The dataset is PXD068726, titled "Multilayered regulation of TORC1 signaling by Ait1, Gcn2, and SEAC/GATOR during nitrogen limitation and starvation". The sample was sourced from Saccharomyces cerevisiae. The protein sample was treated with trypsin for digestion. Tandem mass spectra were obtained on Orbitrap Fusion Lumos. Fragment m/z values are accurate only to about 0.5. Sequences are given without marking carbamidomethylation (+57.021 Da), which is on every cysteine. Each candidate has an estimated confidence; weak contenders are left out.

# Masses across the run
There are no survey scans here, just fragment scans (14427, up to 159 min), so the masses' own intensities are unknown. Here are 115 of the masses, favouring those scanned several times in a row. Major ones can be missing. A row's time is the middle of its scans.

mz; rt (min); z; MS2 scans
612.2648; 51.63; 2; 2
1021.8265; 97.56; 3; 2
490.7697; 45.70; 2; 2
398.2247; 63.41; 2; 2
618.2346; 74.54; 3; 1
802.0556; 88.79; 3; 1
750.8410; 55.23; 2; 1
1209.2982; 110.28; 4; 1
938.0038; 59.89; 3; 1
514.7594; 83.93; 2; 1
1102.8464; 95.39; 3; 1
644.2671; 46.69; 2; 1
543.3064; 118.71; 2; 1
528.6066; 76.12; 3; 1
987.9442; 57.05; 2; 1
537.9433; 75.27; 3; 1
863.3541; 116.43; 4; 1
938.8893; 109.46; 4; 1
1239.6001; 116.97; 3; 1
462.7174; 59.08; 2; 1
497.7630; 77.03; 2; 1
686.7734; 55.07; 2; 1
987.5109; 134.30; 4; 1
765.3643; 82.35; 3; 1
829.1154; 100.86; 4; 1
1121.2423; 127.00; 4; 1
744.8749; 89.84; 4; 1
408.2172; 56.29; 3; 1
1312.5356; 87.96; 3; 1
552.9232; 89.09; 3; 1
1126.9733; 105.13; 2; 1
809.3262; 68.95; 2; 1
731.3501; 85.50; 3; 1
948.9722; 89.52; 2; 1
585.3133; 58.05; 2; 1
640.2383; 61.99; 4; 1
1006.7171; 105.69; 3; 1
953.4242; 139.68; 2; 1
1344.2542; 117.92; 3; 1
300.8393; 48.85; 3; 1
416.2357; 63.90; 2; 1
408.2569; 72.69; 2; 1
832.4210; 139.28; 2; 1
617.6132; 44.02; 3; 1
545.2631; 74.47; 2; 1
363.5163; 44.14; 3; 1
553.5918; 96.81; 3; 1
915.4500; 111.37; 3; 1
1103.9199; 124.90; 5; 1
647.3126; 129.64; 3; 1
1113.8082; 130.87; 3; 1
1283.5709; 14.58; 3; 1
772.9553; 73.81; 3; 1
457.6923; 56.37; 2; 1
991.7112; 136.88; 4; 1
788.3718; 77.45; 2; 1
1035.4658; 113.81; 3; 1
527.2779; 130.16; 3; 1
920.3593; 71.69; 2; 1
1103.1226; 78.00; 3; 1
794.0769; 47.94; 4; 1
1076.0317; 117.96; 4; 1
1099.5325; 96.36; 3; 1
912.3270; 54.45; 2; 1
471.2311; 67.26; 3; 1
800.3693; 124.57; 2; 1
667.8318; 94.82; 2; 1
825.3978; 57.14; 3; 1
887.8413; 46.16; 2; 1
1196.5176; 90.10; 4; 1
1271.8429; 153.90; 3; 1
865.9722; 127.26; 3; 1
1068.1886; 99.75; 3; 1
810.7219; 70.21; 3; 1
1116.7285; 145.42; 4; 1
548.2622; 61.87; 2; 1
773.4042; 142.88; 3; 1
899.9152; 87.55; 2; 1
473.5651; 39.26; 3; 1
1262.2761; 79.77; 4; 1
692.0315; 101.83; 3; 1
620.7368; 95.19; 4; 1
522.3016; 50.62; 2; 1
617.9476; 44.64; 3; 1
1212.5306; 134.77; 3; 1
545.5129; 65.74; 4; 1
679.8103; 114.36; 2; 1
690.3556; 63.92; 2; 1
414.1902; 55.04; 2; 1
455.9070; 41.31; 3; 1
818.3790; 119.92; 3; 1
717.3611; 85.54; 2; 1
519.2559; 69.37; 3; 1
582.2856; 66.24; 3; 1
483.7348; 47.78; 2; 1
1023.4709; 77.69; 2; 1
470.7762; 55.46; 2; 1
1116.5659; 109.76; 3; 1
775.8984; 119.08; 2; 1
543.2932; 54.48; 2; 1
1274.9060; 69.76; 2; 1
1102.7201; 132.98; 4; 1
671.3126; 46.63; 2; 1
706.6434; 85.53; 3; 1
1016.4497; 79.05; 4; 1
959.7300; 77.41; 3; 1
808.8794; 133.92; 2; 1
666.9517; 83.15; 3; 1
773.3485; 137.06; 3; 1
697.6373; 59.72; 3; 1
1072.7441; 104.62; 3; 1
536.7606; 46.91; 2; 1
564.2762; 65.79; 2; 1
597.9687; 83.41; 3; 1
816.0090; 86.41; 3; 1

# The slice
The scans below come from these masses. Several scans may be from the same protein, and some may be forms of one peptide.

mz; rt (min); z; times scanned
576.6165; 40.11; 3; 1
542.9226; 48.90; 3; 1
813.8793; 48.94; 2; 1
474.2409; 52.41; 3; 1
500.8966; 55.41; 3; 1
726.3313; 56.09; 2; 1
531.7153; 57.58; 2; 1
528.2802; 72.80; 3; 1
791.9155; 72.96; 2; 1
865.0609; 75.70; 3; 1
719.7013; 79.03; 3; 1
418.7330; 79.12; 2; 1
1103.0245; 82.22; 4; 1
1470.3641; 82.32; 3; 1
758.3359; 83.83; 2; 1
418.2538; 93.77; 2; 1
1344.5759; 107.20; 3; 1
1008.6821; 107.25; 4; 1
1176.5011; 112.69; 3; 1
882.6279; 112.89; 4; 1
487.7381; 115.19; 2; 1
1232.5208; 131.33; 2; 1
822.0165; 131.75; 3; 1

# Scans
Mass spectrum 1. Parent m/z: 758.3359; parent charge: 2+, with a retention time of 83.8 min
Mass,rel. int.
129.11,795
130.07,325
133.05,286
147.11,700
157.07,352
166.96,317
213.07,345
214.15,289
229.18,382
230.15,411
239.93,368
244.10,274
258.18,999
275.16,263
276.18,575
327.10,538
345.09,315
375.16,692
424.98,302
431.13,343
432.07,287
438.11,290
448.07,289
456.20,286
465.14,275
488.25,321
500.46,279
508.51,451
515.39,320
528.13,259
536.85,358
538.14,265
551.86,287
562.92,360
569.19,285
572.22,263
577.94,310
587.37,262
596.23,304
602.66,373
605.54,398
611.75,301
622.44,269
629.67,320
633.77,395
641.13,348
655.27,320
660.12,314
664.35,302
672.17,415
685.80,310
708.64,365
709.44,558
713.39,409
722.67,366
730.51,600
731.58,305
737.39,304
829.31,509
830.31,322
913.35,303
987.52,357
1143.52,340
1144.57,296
Proposed peptides:
1. CNS[Phospho]SSAVQNIVEK	0.85
2. CNSS[Phospho]SAVQNIVEK	0.10
Protein: Protein STB2 (STB2, P46679)
Interpreted peaks (top candidate): y1 at 147.11, y2 at 276.18, y3 at 375.16, y4 at 488.25, y6 at 730.51, y7 at 829.31, y9 at 987.52, y10 2+ at 538.14, b2 at 275.16, y1-H2O at 129.11, y11-H3PO4 at 1143.52, y11-H3PO4 2+ at 572.22, b4-H3PO4 at 431.13, a1 at 133.05, precursor-H3PO4 2+ at 709.44, y6 13C at 731.58, y7 13C at 830.31, y11-H3PO4 13C at 1144.57

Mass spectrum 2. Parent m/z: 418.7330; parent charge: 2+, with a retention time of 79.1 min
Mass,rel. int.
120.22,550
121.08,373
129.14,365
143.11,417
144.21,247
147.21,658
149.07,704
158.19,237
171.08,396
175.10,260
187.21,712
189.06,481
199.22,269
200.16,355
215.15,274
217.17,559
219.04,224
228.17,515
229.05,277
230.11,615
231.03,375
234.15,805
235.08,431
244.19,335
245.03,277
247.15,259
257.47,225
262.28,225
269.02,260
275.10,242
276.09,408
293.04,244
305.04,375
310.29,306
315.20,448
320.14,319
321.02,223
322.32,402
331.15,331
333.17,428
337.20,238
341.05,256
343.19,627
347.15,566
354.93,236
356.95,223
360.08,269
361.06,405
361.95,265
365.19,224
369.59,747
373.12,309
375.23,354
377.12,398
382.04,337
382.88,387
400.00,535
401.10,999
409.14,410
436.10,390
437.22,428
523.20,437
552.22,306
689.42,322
Proposed peptides:
1. FDNLLSK	0.65
Protein: Mitochondrial GTP/GDP carrier protein 1 (GGC1, P38988), if the peptide is right
Interpreted peaks: y1 at 147.21, y2 at 234.15, y3 at 347.15, y6 at 689.42, b3 at 377.12, b3-NH3 at 360.08

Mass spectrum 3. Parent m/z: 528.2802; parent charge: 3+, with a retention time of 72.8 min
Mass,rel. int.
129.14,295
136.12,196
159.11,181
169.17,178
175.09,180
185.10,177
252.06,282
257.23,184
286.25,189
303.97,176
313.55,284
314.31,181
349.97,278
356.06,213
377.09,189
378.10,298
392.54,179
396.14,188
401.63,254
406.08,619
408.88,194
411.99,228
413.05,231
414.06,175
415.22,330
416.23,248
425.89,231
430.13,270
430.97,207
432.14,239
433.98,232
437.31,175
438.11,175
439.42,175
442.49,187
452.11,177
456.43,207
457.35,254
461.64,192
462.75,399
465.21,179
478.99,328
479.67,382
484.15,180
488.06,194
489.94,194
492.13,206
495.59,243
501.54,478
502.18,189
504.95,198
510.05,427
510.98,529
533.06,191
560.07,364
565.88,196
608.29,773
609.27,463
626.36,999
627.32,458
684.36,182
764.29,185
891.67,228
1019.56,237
Proposed peptides:
1. VS[Phospho]TPVQQHPLLQR	0.60
2. VST[Phospho]PVQQHPLLQR	0.40
Protein: Protein SMY2 (SMY2, P32909)
Interpreted peaks (top candidate): y1 at 175.09, y5 at 626.36, y7 at 891.67, y8 at 1019.56, y8 2+ at 510.05, y9 2+ at 560.07, y10 3+ at 406.08, b4 at 465.21, b8 2+ at 479.67, b2-H3PO4 at 169.17, b8-H3PO4 2+ at 430.13, y10 2+ or y5-H2O at 608.29, y5 13C at 627.32

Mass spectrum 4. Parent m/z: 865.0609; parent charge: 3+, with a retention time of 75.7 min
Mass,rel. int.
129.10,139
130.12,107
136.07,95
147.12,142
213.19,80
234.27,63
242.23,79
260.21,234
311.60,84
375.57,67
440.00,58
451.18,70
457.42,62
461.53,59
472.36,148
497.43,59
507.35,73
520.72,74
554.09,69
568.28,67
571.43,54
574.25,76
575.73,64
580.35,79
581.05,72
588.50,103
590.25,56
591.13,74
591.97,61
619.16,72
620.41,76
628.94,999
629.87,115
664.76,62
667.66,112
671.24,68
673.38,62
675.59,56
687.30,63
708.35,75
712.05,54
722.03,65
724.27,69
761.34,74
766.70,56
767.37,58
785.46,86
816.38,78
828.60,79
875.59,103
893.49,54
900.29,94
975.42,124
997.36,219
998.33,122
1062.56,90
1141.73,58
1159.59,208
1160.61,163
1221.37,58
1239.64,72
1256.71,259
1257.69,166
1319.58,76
Proposed peptides:
1. IKS[Phospho]STSVQSS[Phospho]ATPPSNTSSNPDIK	0.10
2. IKSSTS[Phospho]VQSS[Phospho]ATPPSNTSSNPDIK	0.10
3. IKSS[Phospho]TSVQSS[Phospho]ATPPSNTSSNPDIK	0.10
4. IKS[Phospho]STS[Phospho]VQSSATPPSNTSSNPDIK	0.05
Protein: Transcriptional regulatory protein GAT1 (GAT1, P43574), if the peptide is right
Interpreted peaks (top candidate): y1 at 147.12, y2 at 260.21, y4 at 472.36, y6 at 673.38, y9 at 975.42, y10 at 1062.56, y11 at 1159.59, y12 at 1256.71, y12 2+ at 628.94, y1-H2O at 129.10, y5-H2O at 568.28, b8-H2O at 893.49, b12-H2O at 1319.58, b15-H3PO4 2+ at 761.34, y11 13C at 1160.61, y12 13C at 1257.69

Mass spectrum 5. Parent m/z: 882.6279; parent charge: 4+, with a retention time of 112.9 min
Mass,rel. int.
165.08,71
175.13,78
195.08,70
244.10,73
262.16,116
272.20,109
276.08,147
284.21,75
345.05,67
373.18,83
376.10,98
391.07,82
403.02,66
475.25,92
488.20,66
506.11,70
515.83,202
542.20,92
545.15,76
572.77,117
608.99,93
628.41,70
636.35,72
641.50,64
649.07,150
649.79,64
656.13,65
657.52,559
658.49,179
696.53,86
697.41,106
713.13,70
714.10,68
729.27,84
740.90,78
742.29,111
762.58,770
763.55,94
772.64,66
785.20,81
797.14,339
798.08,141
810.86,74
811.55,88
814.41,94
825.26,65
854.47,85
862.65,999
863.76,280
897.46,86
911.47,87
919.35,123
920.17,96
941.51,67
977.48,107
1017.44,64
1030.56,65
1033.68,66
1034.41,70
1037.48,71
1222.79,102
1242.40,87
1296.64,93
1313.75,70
Proposed peptides:
1. FQDDEQNAGEDDNDIMS[Phospho]PLPADEEAELQRR	0.99
Protein: DNA replication licensing factor MCM3 (MCM3, P24279)
Interpreted peaks: y1 at 175.13, y4 at 572.77, y6 at 772.64, y8 at 1030.56, y10 2+ at 608.99, y11 at 1313.75, y11 2+ at 657.52, y13 2+ at 762.58, y15 2+ at 911.47, b2 at 276.08, y14-H3PO4 2+ at 797.14, y15-H3PO4 2+ at 862.65, y18-H3PO4 2+ at 1033.68, y16-H3PO4 2+ or b16 2+ at 919.35

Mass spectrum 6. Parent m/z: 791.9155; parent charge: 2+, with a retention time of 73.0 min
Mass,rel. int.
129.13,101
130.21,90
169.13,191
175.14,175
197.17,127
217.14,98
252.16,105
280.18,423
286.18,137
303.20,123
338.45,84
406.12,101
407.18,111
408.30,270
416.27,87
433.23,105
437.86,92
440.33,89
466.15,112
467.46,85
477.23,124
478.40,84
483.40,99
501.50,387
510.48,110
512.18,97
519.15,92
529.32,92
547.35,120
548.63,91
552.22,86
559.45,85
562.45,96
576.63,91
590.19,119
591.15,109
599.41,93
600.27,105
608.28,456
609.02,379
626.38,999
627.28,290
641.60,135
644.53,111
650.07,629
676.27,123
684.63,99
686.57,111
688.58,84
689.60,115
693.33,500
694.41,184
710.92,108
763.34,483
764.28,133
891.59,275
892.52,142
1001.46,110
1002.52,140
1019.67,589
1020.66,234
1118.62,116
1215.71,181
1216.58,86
Proposed peptides:
1. VST[Phospho]PVQQHPLLQR	0.75
2. VS[Phospho]TPVQQHPLLQR	0.25
Protein: Protein SMY2 (SMY2, P32909)
Interpreted peaks (top candidate): y1 at 175.14, y2 at 303.20, y3 at 416.27, y4 at 529.32, y5 at 626.38, y6 at 763.34, y7 at 891.59, y8 at 1019.67, y8 2+ at 510.48, y9 at 1118.62, y10 at 1215.71, y2-NH3 at 286.18, y8-NH3 at 1002.52, y11-H3PO4 2+ at 650.07, y12-H3PO4 2+ at 693.33, b2-H2O at 169.13, y10 2+ or y5-H2O at 608.28, y5 13C at 627.28, y6 13C at 764.28, y7 13C at 892.52, y8 13C at 1020.66, y10 13C at 1216.58

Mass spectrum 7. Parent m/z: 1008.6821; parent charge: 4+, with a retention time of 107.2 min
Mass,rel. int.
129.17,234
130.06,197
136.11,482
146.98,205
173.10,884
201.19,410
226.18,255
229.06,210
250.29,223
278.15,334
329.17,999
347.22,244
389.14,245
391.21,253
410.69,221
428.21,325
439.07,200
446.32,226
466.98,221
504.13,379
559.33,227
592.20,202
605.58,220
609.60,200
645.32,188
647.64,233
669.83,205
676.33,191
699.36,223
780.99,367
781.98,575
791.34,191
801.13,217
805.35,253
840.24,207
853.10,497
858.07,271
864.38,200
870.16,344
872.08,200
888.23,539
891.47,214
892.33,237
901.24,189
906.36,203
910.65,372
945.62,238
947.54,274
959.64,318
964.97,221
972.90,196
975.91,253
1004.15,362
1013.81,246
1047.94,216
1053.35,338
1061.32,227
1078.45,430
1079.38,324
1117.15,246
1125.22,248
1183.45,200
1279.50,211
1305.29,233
Proposed peptides:
1. SIQVYNSNNAANYNDDQDDADERDLLGDDDGDDLEK	0.90
Protein: DNA replication licensing factor MCM3 (MCM3, P24279)
Interpreted peaks: y1 at 146.98, y3 at 389.14, y4 at 504.13, y6 at 676.33, y7 at 791.34, y8 at 906.36, y10 at 1078.45, y15 2+ at 853.10, y16 2+ at 910.65, y20 2+ at 1125.22, b2 at 201.19, b3 at 329.17, b4 at 428.21, b18 2+ at 1013.81, y1-H2O at 129.17, a2 at 173.10, y19 2+ or y10-NH3 at 1061.32, immonium Y at 136.11, y10 13C at 1079.38

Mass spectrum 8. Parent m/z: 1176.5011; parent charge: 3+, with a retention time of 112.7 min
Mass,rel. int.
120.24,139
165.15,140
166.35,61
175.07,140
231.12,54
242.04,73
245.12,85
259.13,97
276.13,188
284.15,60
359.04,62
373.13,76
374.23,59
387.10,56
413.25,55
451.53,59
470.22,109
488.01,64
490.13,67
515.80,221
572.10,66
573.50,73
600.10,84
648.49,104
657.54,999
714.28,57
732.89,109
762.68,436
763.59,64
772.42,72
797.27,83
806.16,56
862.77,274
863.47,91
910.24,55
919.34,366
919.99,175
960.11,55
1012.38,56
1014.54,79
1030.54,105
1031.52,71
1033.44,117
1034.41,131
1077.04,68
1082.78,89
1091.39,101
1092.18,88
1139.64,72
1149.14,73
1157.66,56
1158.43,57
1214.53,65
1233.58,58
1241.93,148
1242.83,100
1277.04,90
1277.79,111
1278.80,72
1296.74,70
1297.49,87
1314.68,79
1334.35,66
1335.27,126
Same neutral mass as scan 5, at another charge and at about the same time. Shared peaks include that scan's b2, y1, y6, y8, y11 2+ and y13 2+.
Proposed peptides:
1. FQDDEQNAGEDDNDIMS[Phospho]PLPADEEAELQRR	0.99
Protein: DNA replication licensing factor MCM3 (MCM3, P24279)
Interpreted peaks: y1 at 175.07, y6 at 772.42, y7 2+ at 451.53, y8 at 1030.54, y8 2+ at 515.80, y9 2+ at 573.50, y11 2+ at 657.54, y13 2+ at 762.68, y18 2+ at 1082.78, b2 at 276.13, b16 2+ at 919.34, y15-H3PO4 2+ at 862.77, y18-H3PO4 2+ at 1033.44, y19-H3PO4 2+ at 1091.39, y22-H3PO4 2+ at 1241.93, y23-H3PO4 2+ at 1277.04, y24-H3PO4 2+ at 1334.35, b2-NH3 at 259.13, b3-H2O at 373.13, b14 2+ or y14-H3PO4 2+ at 797.27, y8 13C at 1031.52

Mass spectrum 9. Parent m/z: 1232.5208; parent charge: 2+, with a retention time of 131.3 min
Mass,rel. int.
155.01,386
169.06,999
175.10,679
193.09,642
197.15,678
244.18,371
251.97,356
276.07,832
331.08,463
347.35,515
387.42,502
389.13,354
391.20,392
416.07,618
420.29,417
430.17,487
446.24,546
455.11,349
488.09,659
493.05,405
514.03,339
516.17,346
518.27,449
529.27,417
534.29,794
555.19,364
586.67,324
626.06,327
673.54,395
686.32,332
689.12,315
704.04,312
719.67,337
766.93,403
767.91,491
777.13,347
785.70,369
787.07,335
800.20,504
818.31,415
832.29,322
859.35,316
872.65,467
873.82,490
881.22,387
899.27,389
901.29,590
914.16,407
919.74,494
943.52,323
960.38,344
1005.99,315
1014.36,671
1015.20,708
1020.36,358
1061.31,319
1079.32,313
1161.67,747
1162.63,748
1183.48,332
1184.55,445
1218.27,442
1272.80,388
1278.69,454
Proposed peptides:
1. GYSENPVENSQFLT[Phospho]EY[Phospho]VATR	0.65
2. GYSENPVENS[Phospho]QFLTEY[Phospho]VATR	0.30
Protein: Mitogen-activated protein kinase SLT2/MPK1 (SLT2, Q00772)
Interpreted peaks (top candidate): y1 at 175.10, y2 at 276.07, y3 at 347.35, y4 at 446.24, y6 at 818.31, y7-H3PO4 at 901.29, a2 at 193.09, y13 2+ or b8-NH3 at 859.35, y8-H3PO4 or y16 2+ at 1014.36, precursor-H3PO4 2+ at 1183.48

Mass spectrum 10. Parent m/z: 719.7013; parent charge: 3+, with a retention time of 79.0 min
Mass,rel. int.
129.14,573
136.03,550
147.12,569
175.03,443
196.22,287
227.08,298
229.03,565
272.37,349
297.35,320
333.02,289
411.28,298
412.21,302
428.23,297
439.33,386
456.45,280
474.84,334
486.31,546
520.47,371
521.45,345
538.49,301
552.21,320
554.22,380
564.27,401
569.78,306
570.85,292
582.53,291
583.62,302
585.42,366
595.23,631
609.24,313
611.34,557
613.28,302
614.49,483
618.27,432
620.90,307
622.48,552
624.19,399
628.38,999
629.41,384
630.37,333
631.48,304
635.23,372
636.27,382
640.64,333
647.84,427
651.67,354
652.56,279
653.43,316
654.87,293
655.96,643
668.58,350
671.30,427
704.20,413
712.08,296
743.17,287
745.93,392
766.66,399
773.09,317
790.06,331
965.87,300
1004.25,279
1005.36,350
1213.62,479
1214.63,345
Proposed peptides:
1. INNNIT[Phospho]PPPSSSLNPGAAGKK	0.90
Protein: Transcriptional regulatory protein GAT1 (GAT1, P43574)
Interpreted peaks: y1 at 147.12, y7 at 628.38, y13 at 1213.62, y14 2+ at 655.96, y15 2+ at 704.20, y19 2+ at 965.87, b12 2+ at 651.67, y1-H2O at 129.14, y9 2+ or a4 at 428.23, b4 or y5-H2O at 456.45, y7 13C at 629.41, y13 13C at 1214.63

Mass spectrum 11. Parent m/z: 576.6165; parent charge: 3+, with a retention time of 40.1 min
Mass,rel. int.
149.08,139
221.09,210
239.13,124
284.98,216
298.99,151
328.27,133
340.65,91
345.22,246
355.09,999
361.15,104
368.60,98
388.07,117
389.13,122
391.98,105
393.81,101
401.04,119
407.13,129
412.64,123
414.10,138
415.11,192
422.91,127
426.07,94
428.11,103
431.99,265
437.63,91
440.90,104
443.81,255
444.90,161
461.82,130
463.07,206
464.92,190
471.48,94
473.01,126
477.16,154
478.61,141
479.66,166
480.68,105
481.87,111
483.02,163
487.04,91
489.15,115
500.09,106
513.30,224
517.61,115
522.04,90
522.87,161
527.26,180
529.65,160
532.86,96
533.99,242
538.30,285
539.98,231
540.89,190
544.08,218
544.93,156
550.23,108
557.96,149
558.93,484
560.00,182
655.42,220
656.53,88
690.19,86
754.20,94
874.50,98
Proposed peptides: unidentified

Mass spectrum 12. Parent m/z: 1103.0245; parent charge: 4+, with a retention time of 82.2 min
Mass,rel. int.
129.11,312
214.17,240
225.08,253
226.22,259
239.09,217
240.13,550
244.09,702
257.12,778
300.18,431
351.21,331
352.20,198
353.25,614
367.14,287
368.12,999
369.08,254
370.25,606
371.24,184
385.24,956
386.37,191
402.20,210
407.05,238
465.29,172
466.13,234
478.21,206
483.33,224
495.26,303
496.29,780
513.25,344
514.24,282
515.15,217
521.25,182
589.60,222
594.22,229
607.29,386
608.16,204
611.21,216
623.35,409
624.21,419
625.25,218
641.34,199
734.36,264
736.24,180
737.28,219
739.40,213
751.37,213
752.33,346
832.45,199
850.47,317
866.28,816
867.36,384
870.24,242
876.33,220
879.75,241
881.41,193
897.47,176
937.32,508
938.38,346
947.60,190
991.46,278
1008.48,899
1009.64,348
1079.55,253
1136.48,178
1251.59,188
Proposed peptides:
1. QLQLQQQQQQQQQQQQQQQQPSDVDNGNAAASEENYPK	0.90
Protein: Mitogen-activated protein kinase SLT2/MPK1 (SLT2, Q00772)
Interpreted peaks: y2 at 244.09, y3 at 407.05, y4 at 521.25, y7 at 866.28, y8 at 937.32, y9 at 1008.48, y10 at 1079.55, b4 at 483.33, b5 at 611.21, b6 at 739.40, b10 at 1251.59, y1-H2O at 129.11, y9-NH3 at 991.46, b2-NH3 at 225.08, b4-H2O at 465.29, b4-NH3 at 466.13, b5-NH3 at 594.22, a2 at 214.17, b3 or b6 2+ at 370.25, y8 13C at 938.38, y9 13C at 1009.64

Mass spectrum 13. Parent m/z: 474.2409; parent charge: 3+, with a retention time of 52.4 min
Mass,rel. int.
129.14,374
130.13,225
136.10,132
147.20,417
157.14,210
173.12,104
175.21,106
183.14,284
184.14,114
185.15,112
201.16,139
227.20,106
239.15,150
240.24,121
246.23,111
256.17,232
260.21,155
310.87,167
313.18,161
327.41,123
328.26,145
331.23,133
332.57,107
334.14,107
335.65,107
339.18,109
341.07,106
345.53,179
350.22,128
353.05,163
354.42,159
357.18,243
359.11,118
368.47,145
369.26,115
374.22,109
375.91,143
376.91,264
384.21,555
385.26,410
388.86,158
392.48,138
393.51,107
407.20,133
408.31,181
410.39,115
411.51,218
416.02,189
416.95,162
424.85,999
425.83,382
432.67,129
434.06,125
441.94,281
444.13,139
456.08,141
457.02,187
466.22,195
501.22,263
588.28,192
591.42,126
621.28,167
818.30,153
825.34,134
Proposed peptides:
1. VRQPAS[Phospho]NSGSPIK	0.90
2. VRQPASNS[Phospho]GSPIK	0.10
Protein: DNA replication licensing factor MCM3 (MCM3, P24279)
Interpreted peaks (top candidate): y1 at 147.20, y2 at 260.21, y3 at 357.18, y5 at 501.22, y6 at 588.28, b2 at 256.17, b3 at 384.21, y3-H2O at 339.18, b2-NH3 at 239.15, b6-H3PO4 at 621.28

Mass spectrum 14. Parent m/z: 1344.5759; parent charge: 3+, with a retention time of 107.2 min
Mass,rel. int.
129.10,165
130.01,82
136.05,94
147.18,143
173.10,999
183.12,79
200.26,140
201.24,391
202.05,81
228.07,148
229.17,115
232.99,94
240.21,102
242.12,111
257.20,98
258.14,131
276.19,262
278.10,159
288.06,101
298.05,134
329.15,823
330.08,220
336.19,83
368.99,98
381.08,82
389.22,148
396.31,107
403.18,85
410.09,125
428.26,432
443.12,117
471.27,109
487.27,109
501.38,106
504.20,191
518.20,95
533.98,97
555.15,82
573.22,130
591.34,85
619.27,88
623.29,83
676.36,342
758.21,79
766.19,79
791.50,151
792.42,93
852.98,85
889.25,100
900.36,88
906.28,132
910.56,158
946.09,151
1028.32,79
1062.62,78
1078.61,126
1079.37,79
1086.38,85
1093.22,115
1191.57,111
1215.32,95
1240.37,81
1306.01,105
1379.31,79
The same neutral mass as scan 7, at another charge and at about the same time. Recurring here: scan 7's y1, y3, y4, y6, y7, y10, y15 2+ and y16 2+.
Proposed peptides:
1. SIQVYNSNNAANYNDDQDDADERDLLGDDDGDDLEK	0.99
Protein: DNA replication licensing factor MCM3 (MCM3, P24279)
Interpreted peaks: y1 at 147.18, y2 at 276.19, y3 at 389.22, y4 at 504.20, y5 at 619.27, y6 at 676.36, y7 at 791.50, y7 2+ at 396.31, y10 at 1078.61, y11 at 1191.57, y15 2+ at 852.98, y16 2+ at 910.56, y17 2+ at 946.09, y22 2+ at 1240.37, b2 at 201.24, b3 at 329.15, b4 at 428.26, b5 at 591.34, y1-H2O at 129.10, y2-H2O at 258.14, y4-NH3 at 487.27, b2-H2O at 183.12, b19-H2O 2+ at 1062.62, a2 at 173.10, y8 or b8 at 906.28, immonium Y at 136.05

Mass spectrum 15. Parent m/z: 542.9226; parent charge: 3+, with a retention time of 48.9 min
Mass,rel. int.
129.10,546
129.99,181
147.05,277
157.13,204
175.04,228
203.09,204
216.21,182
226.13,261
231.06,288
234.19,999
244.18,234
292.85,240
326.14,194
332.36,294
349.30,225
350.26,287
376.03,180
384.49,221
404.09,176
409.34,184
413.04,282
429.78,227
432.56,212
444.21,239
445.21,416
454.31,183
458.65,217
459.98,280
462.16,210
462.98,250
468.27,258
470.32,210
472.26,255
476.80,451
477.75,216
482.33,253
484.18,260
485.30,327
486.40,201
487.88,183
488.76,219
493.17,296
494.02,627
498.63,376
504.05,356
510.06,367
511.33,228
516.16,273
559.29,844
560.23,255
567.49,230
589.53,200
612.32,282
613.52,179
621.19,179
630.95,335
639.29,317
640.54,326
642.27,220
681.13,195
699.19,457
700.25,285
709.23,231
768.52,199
Proposed peptides:
1. TERPQSSTT[Phospho]PIDSK	0.70
2. TERPQSS[Phospho]TTPIDSK	0.10
3. TERPQSST[Phospho]TPIDSK	0.10
Protein: Serine/threonine-protein phosphatase 2B catalytic subunit A2 (CMP2, P14747)
Interpreted peaks (top candidate): y1 at 147.05, y2 at 234.19, y4 at 462.16, y5 at 559.29, b2 at 231.06, b4 at 484.18, b5 at 612.32, b6 2+ at 350.26, y1-H2O at 129.10, y4-NH3 at 445.21, y6-H3PO4 at 642.27, b11-H2O 2+ at 630.95, a2 at 203.09, b8 2+ or y4-H2O at 444.21, y12 2+ or b6 at 699.19, precursor-H3PO4 3+ at 510.06, y5 13C at 560.23

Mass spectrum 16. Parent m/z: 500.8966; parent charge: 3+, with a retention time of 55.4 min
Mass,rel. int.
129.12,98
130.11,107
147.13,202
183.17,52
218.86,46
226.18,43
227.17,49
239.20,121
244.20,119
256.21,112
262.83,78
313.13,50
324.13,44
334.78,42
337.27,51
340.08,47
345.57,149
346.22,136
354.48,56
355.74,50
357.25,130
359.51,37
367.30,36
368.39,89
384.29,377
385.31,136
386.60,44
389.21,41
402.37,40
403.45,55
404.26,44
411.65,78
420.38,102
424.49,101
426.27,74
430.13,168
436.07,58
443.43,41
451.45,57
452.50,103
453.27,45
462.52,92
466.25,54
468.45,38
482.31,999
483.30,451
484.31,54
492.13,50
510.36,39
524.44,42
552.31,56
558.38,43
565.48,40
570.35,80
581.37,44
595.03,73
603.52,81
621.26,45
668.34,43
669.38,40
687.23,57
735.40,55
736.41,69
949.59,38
Compared with scan 13, this peptide measures about 79.97 Da heavier. The peaks in common include scan 13's b2, b3, y1 and y3. Shifted by that mass: scan 13's y5 to 581.37, y6 to 668.34.
Proposed peptides:
1. VRQPAS[Phospho]NSGS[Phospho]PIK	0.90
2. VRQPAS[Phospho]NSGS[Phospho]IPK	0.05
Protein: DNA replication licensing factor MCM3 (MCM3, P24279)
Interpreted peaks (top candidate): y1 at 147.13, y3 at 357.25, y5 at 581.37, y6 at 668.34, y6 2+ at 334.78, b2 at 256.21, b3 at 384.29, b5 at 552.31, y1-NH3 at 130.11, y6-H3PO4 at 570.35, y10-H3PO4 2+ at 510.36, b2-NH3 at 239.20, b7-H3PO4 at 735.40, b7-H3PO4 2+ at 368.39, b8-H3PO4 2+ at 411.65, b3 13C at 385.31

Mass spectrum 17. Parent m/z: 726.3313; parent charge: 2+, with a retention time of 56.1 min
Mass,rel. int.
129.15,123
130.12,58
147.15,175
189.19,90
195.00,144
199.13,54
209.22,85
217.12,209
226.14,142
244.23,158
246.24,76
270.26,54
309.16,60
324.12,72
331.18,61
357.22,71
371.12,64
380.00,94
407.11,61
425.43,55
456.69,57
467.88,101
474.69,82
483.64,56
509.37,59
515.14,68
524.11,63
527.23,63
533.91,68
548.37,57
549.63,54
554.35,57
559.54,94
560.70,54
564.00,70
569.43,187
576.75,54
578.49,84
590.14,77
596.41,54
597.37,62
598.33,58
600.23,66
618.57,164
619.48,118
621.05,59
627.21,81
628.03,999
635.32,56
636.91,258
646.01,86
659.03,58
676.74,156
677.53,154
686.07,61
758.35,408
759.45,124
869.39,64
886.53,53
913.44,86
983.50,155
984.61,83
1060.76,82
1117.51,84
Proposed peptides:
1. SEAT[Phospho]PQPATSASPK	0.99
Protein: Serine/threonine-protein phosphatase 2B catalytic subunit A2 (CMP2, P14747)
Interpreted peaks: y1 at 147.15, y2 at 244.23, y3 at 331.18, y8 at 758.35, y8 2+ at 380.00, y9 at 886.53, y10 at 983.50, y12 2+ at 618.57, b2 at 217.12, y1-H2O at 129.15, y2-H2O at 226.14, y9-NH3 at 869.39, y11-H3PO4 2+ at 533.91, y12-H3PO4 2+ at 569.43, b2-H2O at 199.13, b3-H2O at 270.26, b4-H3PO4 at 371.12, b6-H3PO4 at 596.41, a2 at 189.19, y8 13C at 759.45, y10 13C at 984.61

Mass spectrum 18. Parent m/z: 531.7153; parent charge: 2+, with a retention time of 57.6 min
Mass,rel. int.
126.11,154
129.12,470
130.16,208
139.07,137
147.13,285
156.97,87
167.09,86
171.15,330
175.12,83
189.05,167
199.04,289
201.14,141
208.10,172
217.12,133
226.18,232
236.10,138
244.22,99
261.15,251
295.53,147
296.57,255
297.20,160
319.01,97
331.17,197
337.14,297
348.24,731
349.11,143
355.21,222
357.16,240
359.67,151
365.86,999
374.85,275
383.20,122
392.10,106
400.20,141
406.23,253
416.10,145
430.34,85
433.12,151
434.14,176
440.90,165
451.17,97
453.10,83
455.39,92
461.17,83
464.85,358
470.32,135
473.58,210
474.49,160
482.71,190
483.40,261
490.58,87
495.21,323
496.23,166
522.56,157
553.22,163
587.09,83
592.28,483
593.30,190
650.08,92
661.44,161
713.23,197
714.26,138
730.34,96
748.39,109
Proposed peptides:
1. ESSS[Phospho]PFSNK	0.65
2. ESS[Phospho]SPFSNK	0.25
3. ES[Phospho]SSPFSNK	0.05
Protein: Protein GAT2 (GAT2, P40209)
Interpreted peaks (top candidate): y1 at 147.13, y2 at 261.15, y3 at 348.24, y4 at 495.21, y5 at 592.28, b2 at 217.12, y1-H2O at 129.12, y7-H3PO4 at 748.39, b2-H2O at 199.04, b4-H2O at 453.10, a2 at 189.05, y3-NH3 or y6-H3PO4 2+ at 331.17, precursor-H3PO4 2+ at 482.71, y5 13C at 593.30

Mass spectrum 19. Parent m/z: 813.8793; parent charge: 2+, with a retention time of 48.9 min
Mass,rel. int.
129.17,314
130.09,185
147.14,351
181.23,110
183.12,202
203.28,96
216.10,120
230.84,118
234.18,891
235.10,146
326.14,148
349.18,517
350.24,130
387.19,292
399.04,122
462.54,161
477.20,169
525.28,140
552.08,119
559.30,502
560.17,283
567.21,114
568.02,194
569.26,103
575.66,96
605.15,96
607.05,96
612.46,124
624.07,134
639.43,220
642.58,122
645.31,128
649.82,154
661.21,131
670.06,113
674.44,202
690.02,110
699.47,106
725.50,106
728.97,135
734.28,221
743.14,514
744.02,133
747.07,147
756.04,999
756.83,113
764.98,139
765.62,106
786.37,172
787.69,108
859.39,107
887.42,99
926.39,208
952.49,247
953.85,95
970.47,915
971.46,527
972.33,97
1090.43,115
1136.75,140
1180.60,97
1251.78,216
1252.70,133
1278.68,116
Proposed peptides:
1. TERPQSSTT[Phospho]PIDSK	0.95
Protein: Serine/threonine-protein phosphatase 2B catalytic subunit A2 (CMP2, P14747)
Interpreted peaks: y1 at 147.14, y2 at 234.18, y3 at 349.18, y5 at 559.30, b3 at 387.19, b5 at 612.46, b7 at 786.37, b8 at 887.42, b11 at 1278.68, y1-H2O at 129.17, y2-H2O at 216.10, y12-H3PO4 2+ at 649.82, b9-H3PO4 at 970.47, b11-H3PO4 at 1180.60, a8 at 859.39, precursor-H3PO4 2+ at 764.98, y3 13C at 350.24, b9-H3PO4 13C at 971.46

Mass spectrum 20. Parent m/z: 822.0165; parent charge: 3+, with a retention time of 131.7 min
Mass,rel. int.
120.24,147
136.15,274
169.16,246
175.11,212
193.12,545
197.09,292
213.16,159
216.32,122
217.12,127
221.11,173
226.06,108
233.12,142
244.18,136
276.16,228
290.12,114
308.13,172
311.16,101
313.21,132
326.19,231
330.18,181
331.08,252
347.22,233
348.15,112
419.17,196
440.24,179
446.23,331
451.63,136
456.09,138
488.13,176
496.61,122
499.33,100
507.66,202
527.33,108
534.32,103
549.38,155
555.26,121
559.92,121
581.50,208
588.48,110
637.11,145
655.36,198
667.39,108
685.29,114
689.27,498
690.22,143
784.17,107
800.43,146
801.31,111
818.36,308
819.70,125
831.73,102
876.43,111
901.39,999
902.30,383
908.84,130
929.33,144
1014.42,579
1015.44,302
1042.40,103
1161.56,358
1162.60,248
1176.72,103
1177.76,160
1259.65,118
Proposed peptides:
1. GYSENPVENSQFLT[Phospho]EY[Phospho]VATR	0.98
Protein: Mitogen-activated protein kinase SLT2/MPK1 (SLT2, Q00772)
Interpreted peaks: y1 at 175.11, y2 at 276.16, y3 at 347.22, y4 at 446.23, y5 at 689.27, y6 at 818.36, y9 at 1259.65, y14 2+ at 908.84, b2 at 221.11, b3 at 308.13, b8 at 876.43, y3-NH3 at 330.18, y7-H3PO4 at 901.39, y9-H3PO4 at 1161.56, y9-H3PO4 2+ at 581.50, y10-H2O 2+ at 685.29, b3-H2O at 290.12, b4-H2O at 419.17, a2 at 193.12, y16 2+ or y8-H3PO4 at 1014.42, immonium Y at 136.15, y5 13C at 690.22, y7-H3PO4 13C at 902.30, y9-H3PO4 13C at 1162.60

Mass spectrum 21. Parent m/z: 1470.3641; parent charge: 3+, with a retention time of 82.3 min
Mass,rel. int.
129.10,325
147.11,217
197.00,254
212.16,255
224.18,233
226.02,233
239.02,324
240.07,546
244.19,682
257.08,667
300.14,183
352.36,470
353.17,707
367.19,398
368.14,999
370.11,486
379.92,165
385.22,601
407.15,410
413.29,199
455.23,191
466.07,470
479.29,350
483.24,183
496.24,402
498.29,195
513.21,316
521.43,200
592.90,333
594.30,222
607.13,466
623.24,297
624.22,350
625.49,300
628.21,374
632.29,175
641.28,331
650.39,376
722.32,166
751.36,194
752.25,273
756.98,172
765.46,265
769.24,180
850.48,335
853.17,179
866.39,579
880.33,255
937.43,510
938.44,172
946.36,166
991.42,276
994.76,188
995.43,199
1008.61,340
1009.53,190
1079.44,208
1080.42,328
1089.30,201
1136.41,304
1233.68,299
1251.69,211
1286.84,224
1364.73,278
Same neutral mass as scan 12, in a different charge state and at about the same time. The peaks in common include that scan's b10, y2, y3, y4, y7, y8, y9 and y10.
Proposed peptides:
1. QLQLQQQQQQQQQQQQQQQQPSDVDNGNAAASEENYPK	0.90
Protein: Mitogen-activated protein kinase SLT2/MPK1 (SLT2, Q00772)
Interpreted peaks: y1 at 147.11, y2 at 244.19, y3 at 407.15, y4 at 521.43, y5 at 650.39, y7 at 866.39, y8 at 937.43, y9 at 1008.61, y10 at 1079.44, y13 at 1364.73, b3 at 370.11, b4 at 483.24, b8 at 995.43, b8 2+ at 498.29, b10 at 1251.69, y1-H2O at 129.10, y2-H2O at 226.02, y5-H2O at 632.29, y9-NH3 at 991.42, b2-H2O at 224.18, b5-NH3 at 594.30, b6-NH3 at 722.32, a4 at 455.23, b10-H2O or y12-NH3 at 1233.68, y8 13C at 938.44, y9 13C at 1009.53

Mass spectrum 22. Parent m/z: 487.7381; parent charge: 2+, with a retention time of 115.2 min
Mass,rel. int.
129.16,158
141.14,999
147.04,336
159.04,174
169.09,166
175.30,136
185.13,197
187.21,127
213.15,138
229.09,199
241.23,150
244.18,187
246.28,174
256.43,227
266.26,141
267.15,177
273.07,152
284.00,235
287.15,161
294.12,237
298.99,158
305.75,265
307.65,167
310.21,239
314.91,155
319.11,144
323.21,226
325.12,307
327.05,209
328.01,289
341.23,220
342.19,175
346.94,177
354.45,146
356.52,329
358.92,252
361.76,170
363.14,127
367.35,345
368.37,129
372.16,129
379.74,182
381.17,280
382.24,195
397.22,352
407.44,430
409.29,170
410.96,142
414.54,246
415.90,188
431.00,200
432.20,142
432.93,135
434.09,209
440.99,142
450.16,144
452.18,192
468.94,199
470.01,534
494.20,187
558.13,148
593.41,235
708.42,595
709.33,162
Proposed peptides:
1. S[Phospho]VDVLSFK	0.99
Protein: Protein COS1 (COS1, P53822) (or a close relative)
Interpreted peaks: y1 at 147.04, y2 at 294.12, y3 at 381.17, y4 at 494.20, y5 at 593.41, y6 at 708.42, b2 at 267.15, y3-H2O at 363.14, b2-H3PO4 at 169.09, b3-H3PO4 at 284.00, y6 13C at 709.33

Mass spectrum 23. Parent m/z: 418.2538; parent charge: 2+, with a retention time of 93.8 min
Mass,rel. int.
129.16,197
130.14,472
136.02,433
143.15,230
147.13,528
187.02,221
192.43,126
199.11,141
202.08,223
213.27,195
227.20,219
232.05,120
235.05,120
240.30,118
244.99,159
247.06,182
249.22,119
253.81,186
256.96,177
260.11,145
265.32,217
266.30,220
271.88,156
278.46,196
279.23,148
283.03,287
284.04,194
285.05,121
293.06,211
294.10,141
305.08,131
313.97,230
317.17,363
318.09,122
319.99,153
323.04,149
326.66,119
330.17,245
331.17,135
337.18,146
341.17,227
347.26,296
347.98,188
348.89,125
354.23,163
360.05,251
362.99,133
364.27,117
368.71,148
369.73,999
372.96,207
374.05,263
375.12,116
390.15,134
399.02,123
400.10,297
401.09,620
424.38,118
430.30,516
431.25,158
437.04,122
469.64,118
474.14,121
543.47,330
Proposed peptides:
1. EYILGLK	0.95
Protein: Mitochondrial GTP/GDP carrier protein 1 (GGC1, P38988)
Interpreted peaks: y1 at 147.13, y2 at 260.11, y3 at 317.17, y4 at 430.30, y5 at 543.47, b2 at 293.06, immonium Y at 136.02, y4 13C at 431.25

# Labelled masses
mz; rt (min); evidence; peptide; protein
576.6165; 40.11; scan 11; unlabelled; -
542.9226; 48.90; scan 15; TERPQSSTT[Phospho]PIDSK (site uncertain); CMP2
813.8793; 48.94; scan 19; TERPQSSTT[Phospho]PIDSK; CMP2
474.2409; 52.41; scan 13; VRQPAS[Phospho]NSGSPIK (site uncertain); MCM3
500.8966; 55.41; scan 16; VRQPAS[Phospho]NSGS[Phospho]PIK; MCM3
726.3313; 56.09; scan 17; SEAT[Phospho]PQPATSASPK; CMP2
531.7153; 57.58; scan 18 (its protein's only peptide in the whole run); ESSS[Phospho]PFSNK (site uncertain); GAT2 (rests on one peptide)
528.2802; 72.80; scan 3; VS[Phospho]TPVQQHPLLQR (site uncertain); SMY2
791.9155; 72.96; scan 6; VST[Phospho]PVQQHPLLQR (site uncertain); SMY2
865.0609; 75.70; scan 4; IKS[Phospho]STSVQSS[Phospho]ATPPSNTSSNPDIK (only a guess); GAT1, if the peptide is right
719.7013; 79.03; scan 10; INNNIT[Phospho]PPPSSSLNPGAAGKK; GAT1
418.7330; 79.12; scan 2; FDNLLSK (uncertain); GGC1, if the peptide is right
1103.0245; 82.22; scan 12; QLQLQQQQQQQQQQQQQQQQPSDVDNGNAAASEENYPK; SLT2
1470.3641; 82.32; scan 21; QLQLQQQQQQQQQQQQQQQQPSDVDNGNAAASEENYPK; SLT2
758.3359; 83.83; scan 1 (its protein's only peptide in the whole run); CNS[Phospho]SSAVQNIVEK (site uncertain); STB2 (rests on one peptide)
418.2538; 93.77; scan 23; EYILGLK; GGC1
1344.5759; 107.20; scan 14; SIQVYNSNNAANYNDDQDDADERDLLGDDDGDDLEK; MCM3
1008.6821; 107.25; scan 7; SIQVYNSNNAANYNDDQDDADERDLLGDDDGDDLEK; MCM3
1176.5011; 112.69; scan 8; FQDDEQNAGEDDNDIMS[Phospho]PLPADEEAELQRR; MCM3
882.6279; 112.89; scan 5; FQDDEQNAGEDDNDIMS[Phospho]PLPADEEAELQRR; MCM3
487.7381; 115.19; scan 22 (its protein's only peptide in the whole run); S[Phospho]VDVLSFK; COS1 (or a close relative) (rests on one peptide)
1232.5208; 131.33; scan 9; GYSENPVENSQFLT[Phospho]EY[Phospho]VATR (site uncertain); SLT2
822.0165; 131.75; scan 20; GYSENPVENSQFLT[Phospho]EY[Phospho]VATR; SLT2

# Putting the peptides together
- Scans 5, 7, 8, 13, 14 and 16: 3 peptides of DNA replication licensing factor MCM3 (MCM3, P24279). These scans cover residues 44-79, 772-784 and 808-837 of its 971 residues.
- Scans 9, 12, 20 and 21: 2 peptides of Mitogen-activated protein kinase SLT2/MPK1 (SLT2, Q00772). These scans cover residues 177-196 and 372-409 of its 484 residues.
- Scans 15, 17 and 19: 2 peptides of Serine/threonine-protein phosphatase 2B catalytic subunit A2 (CMP2, P14747). These scans cover residues 23-36 and 478-491 of its 604 residues.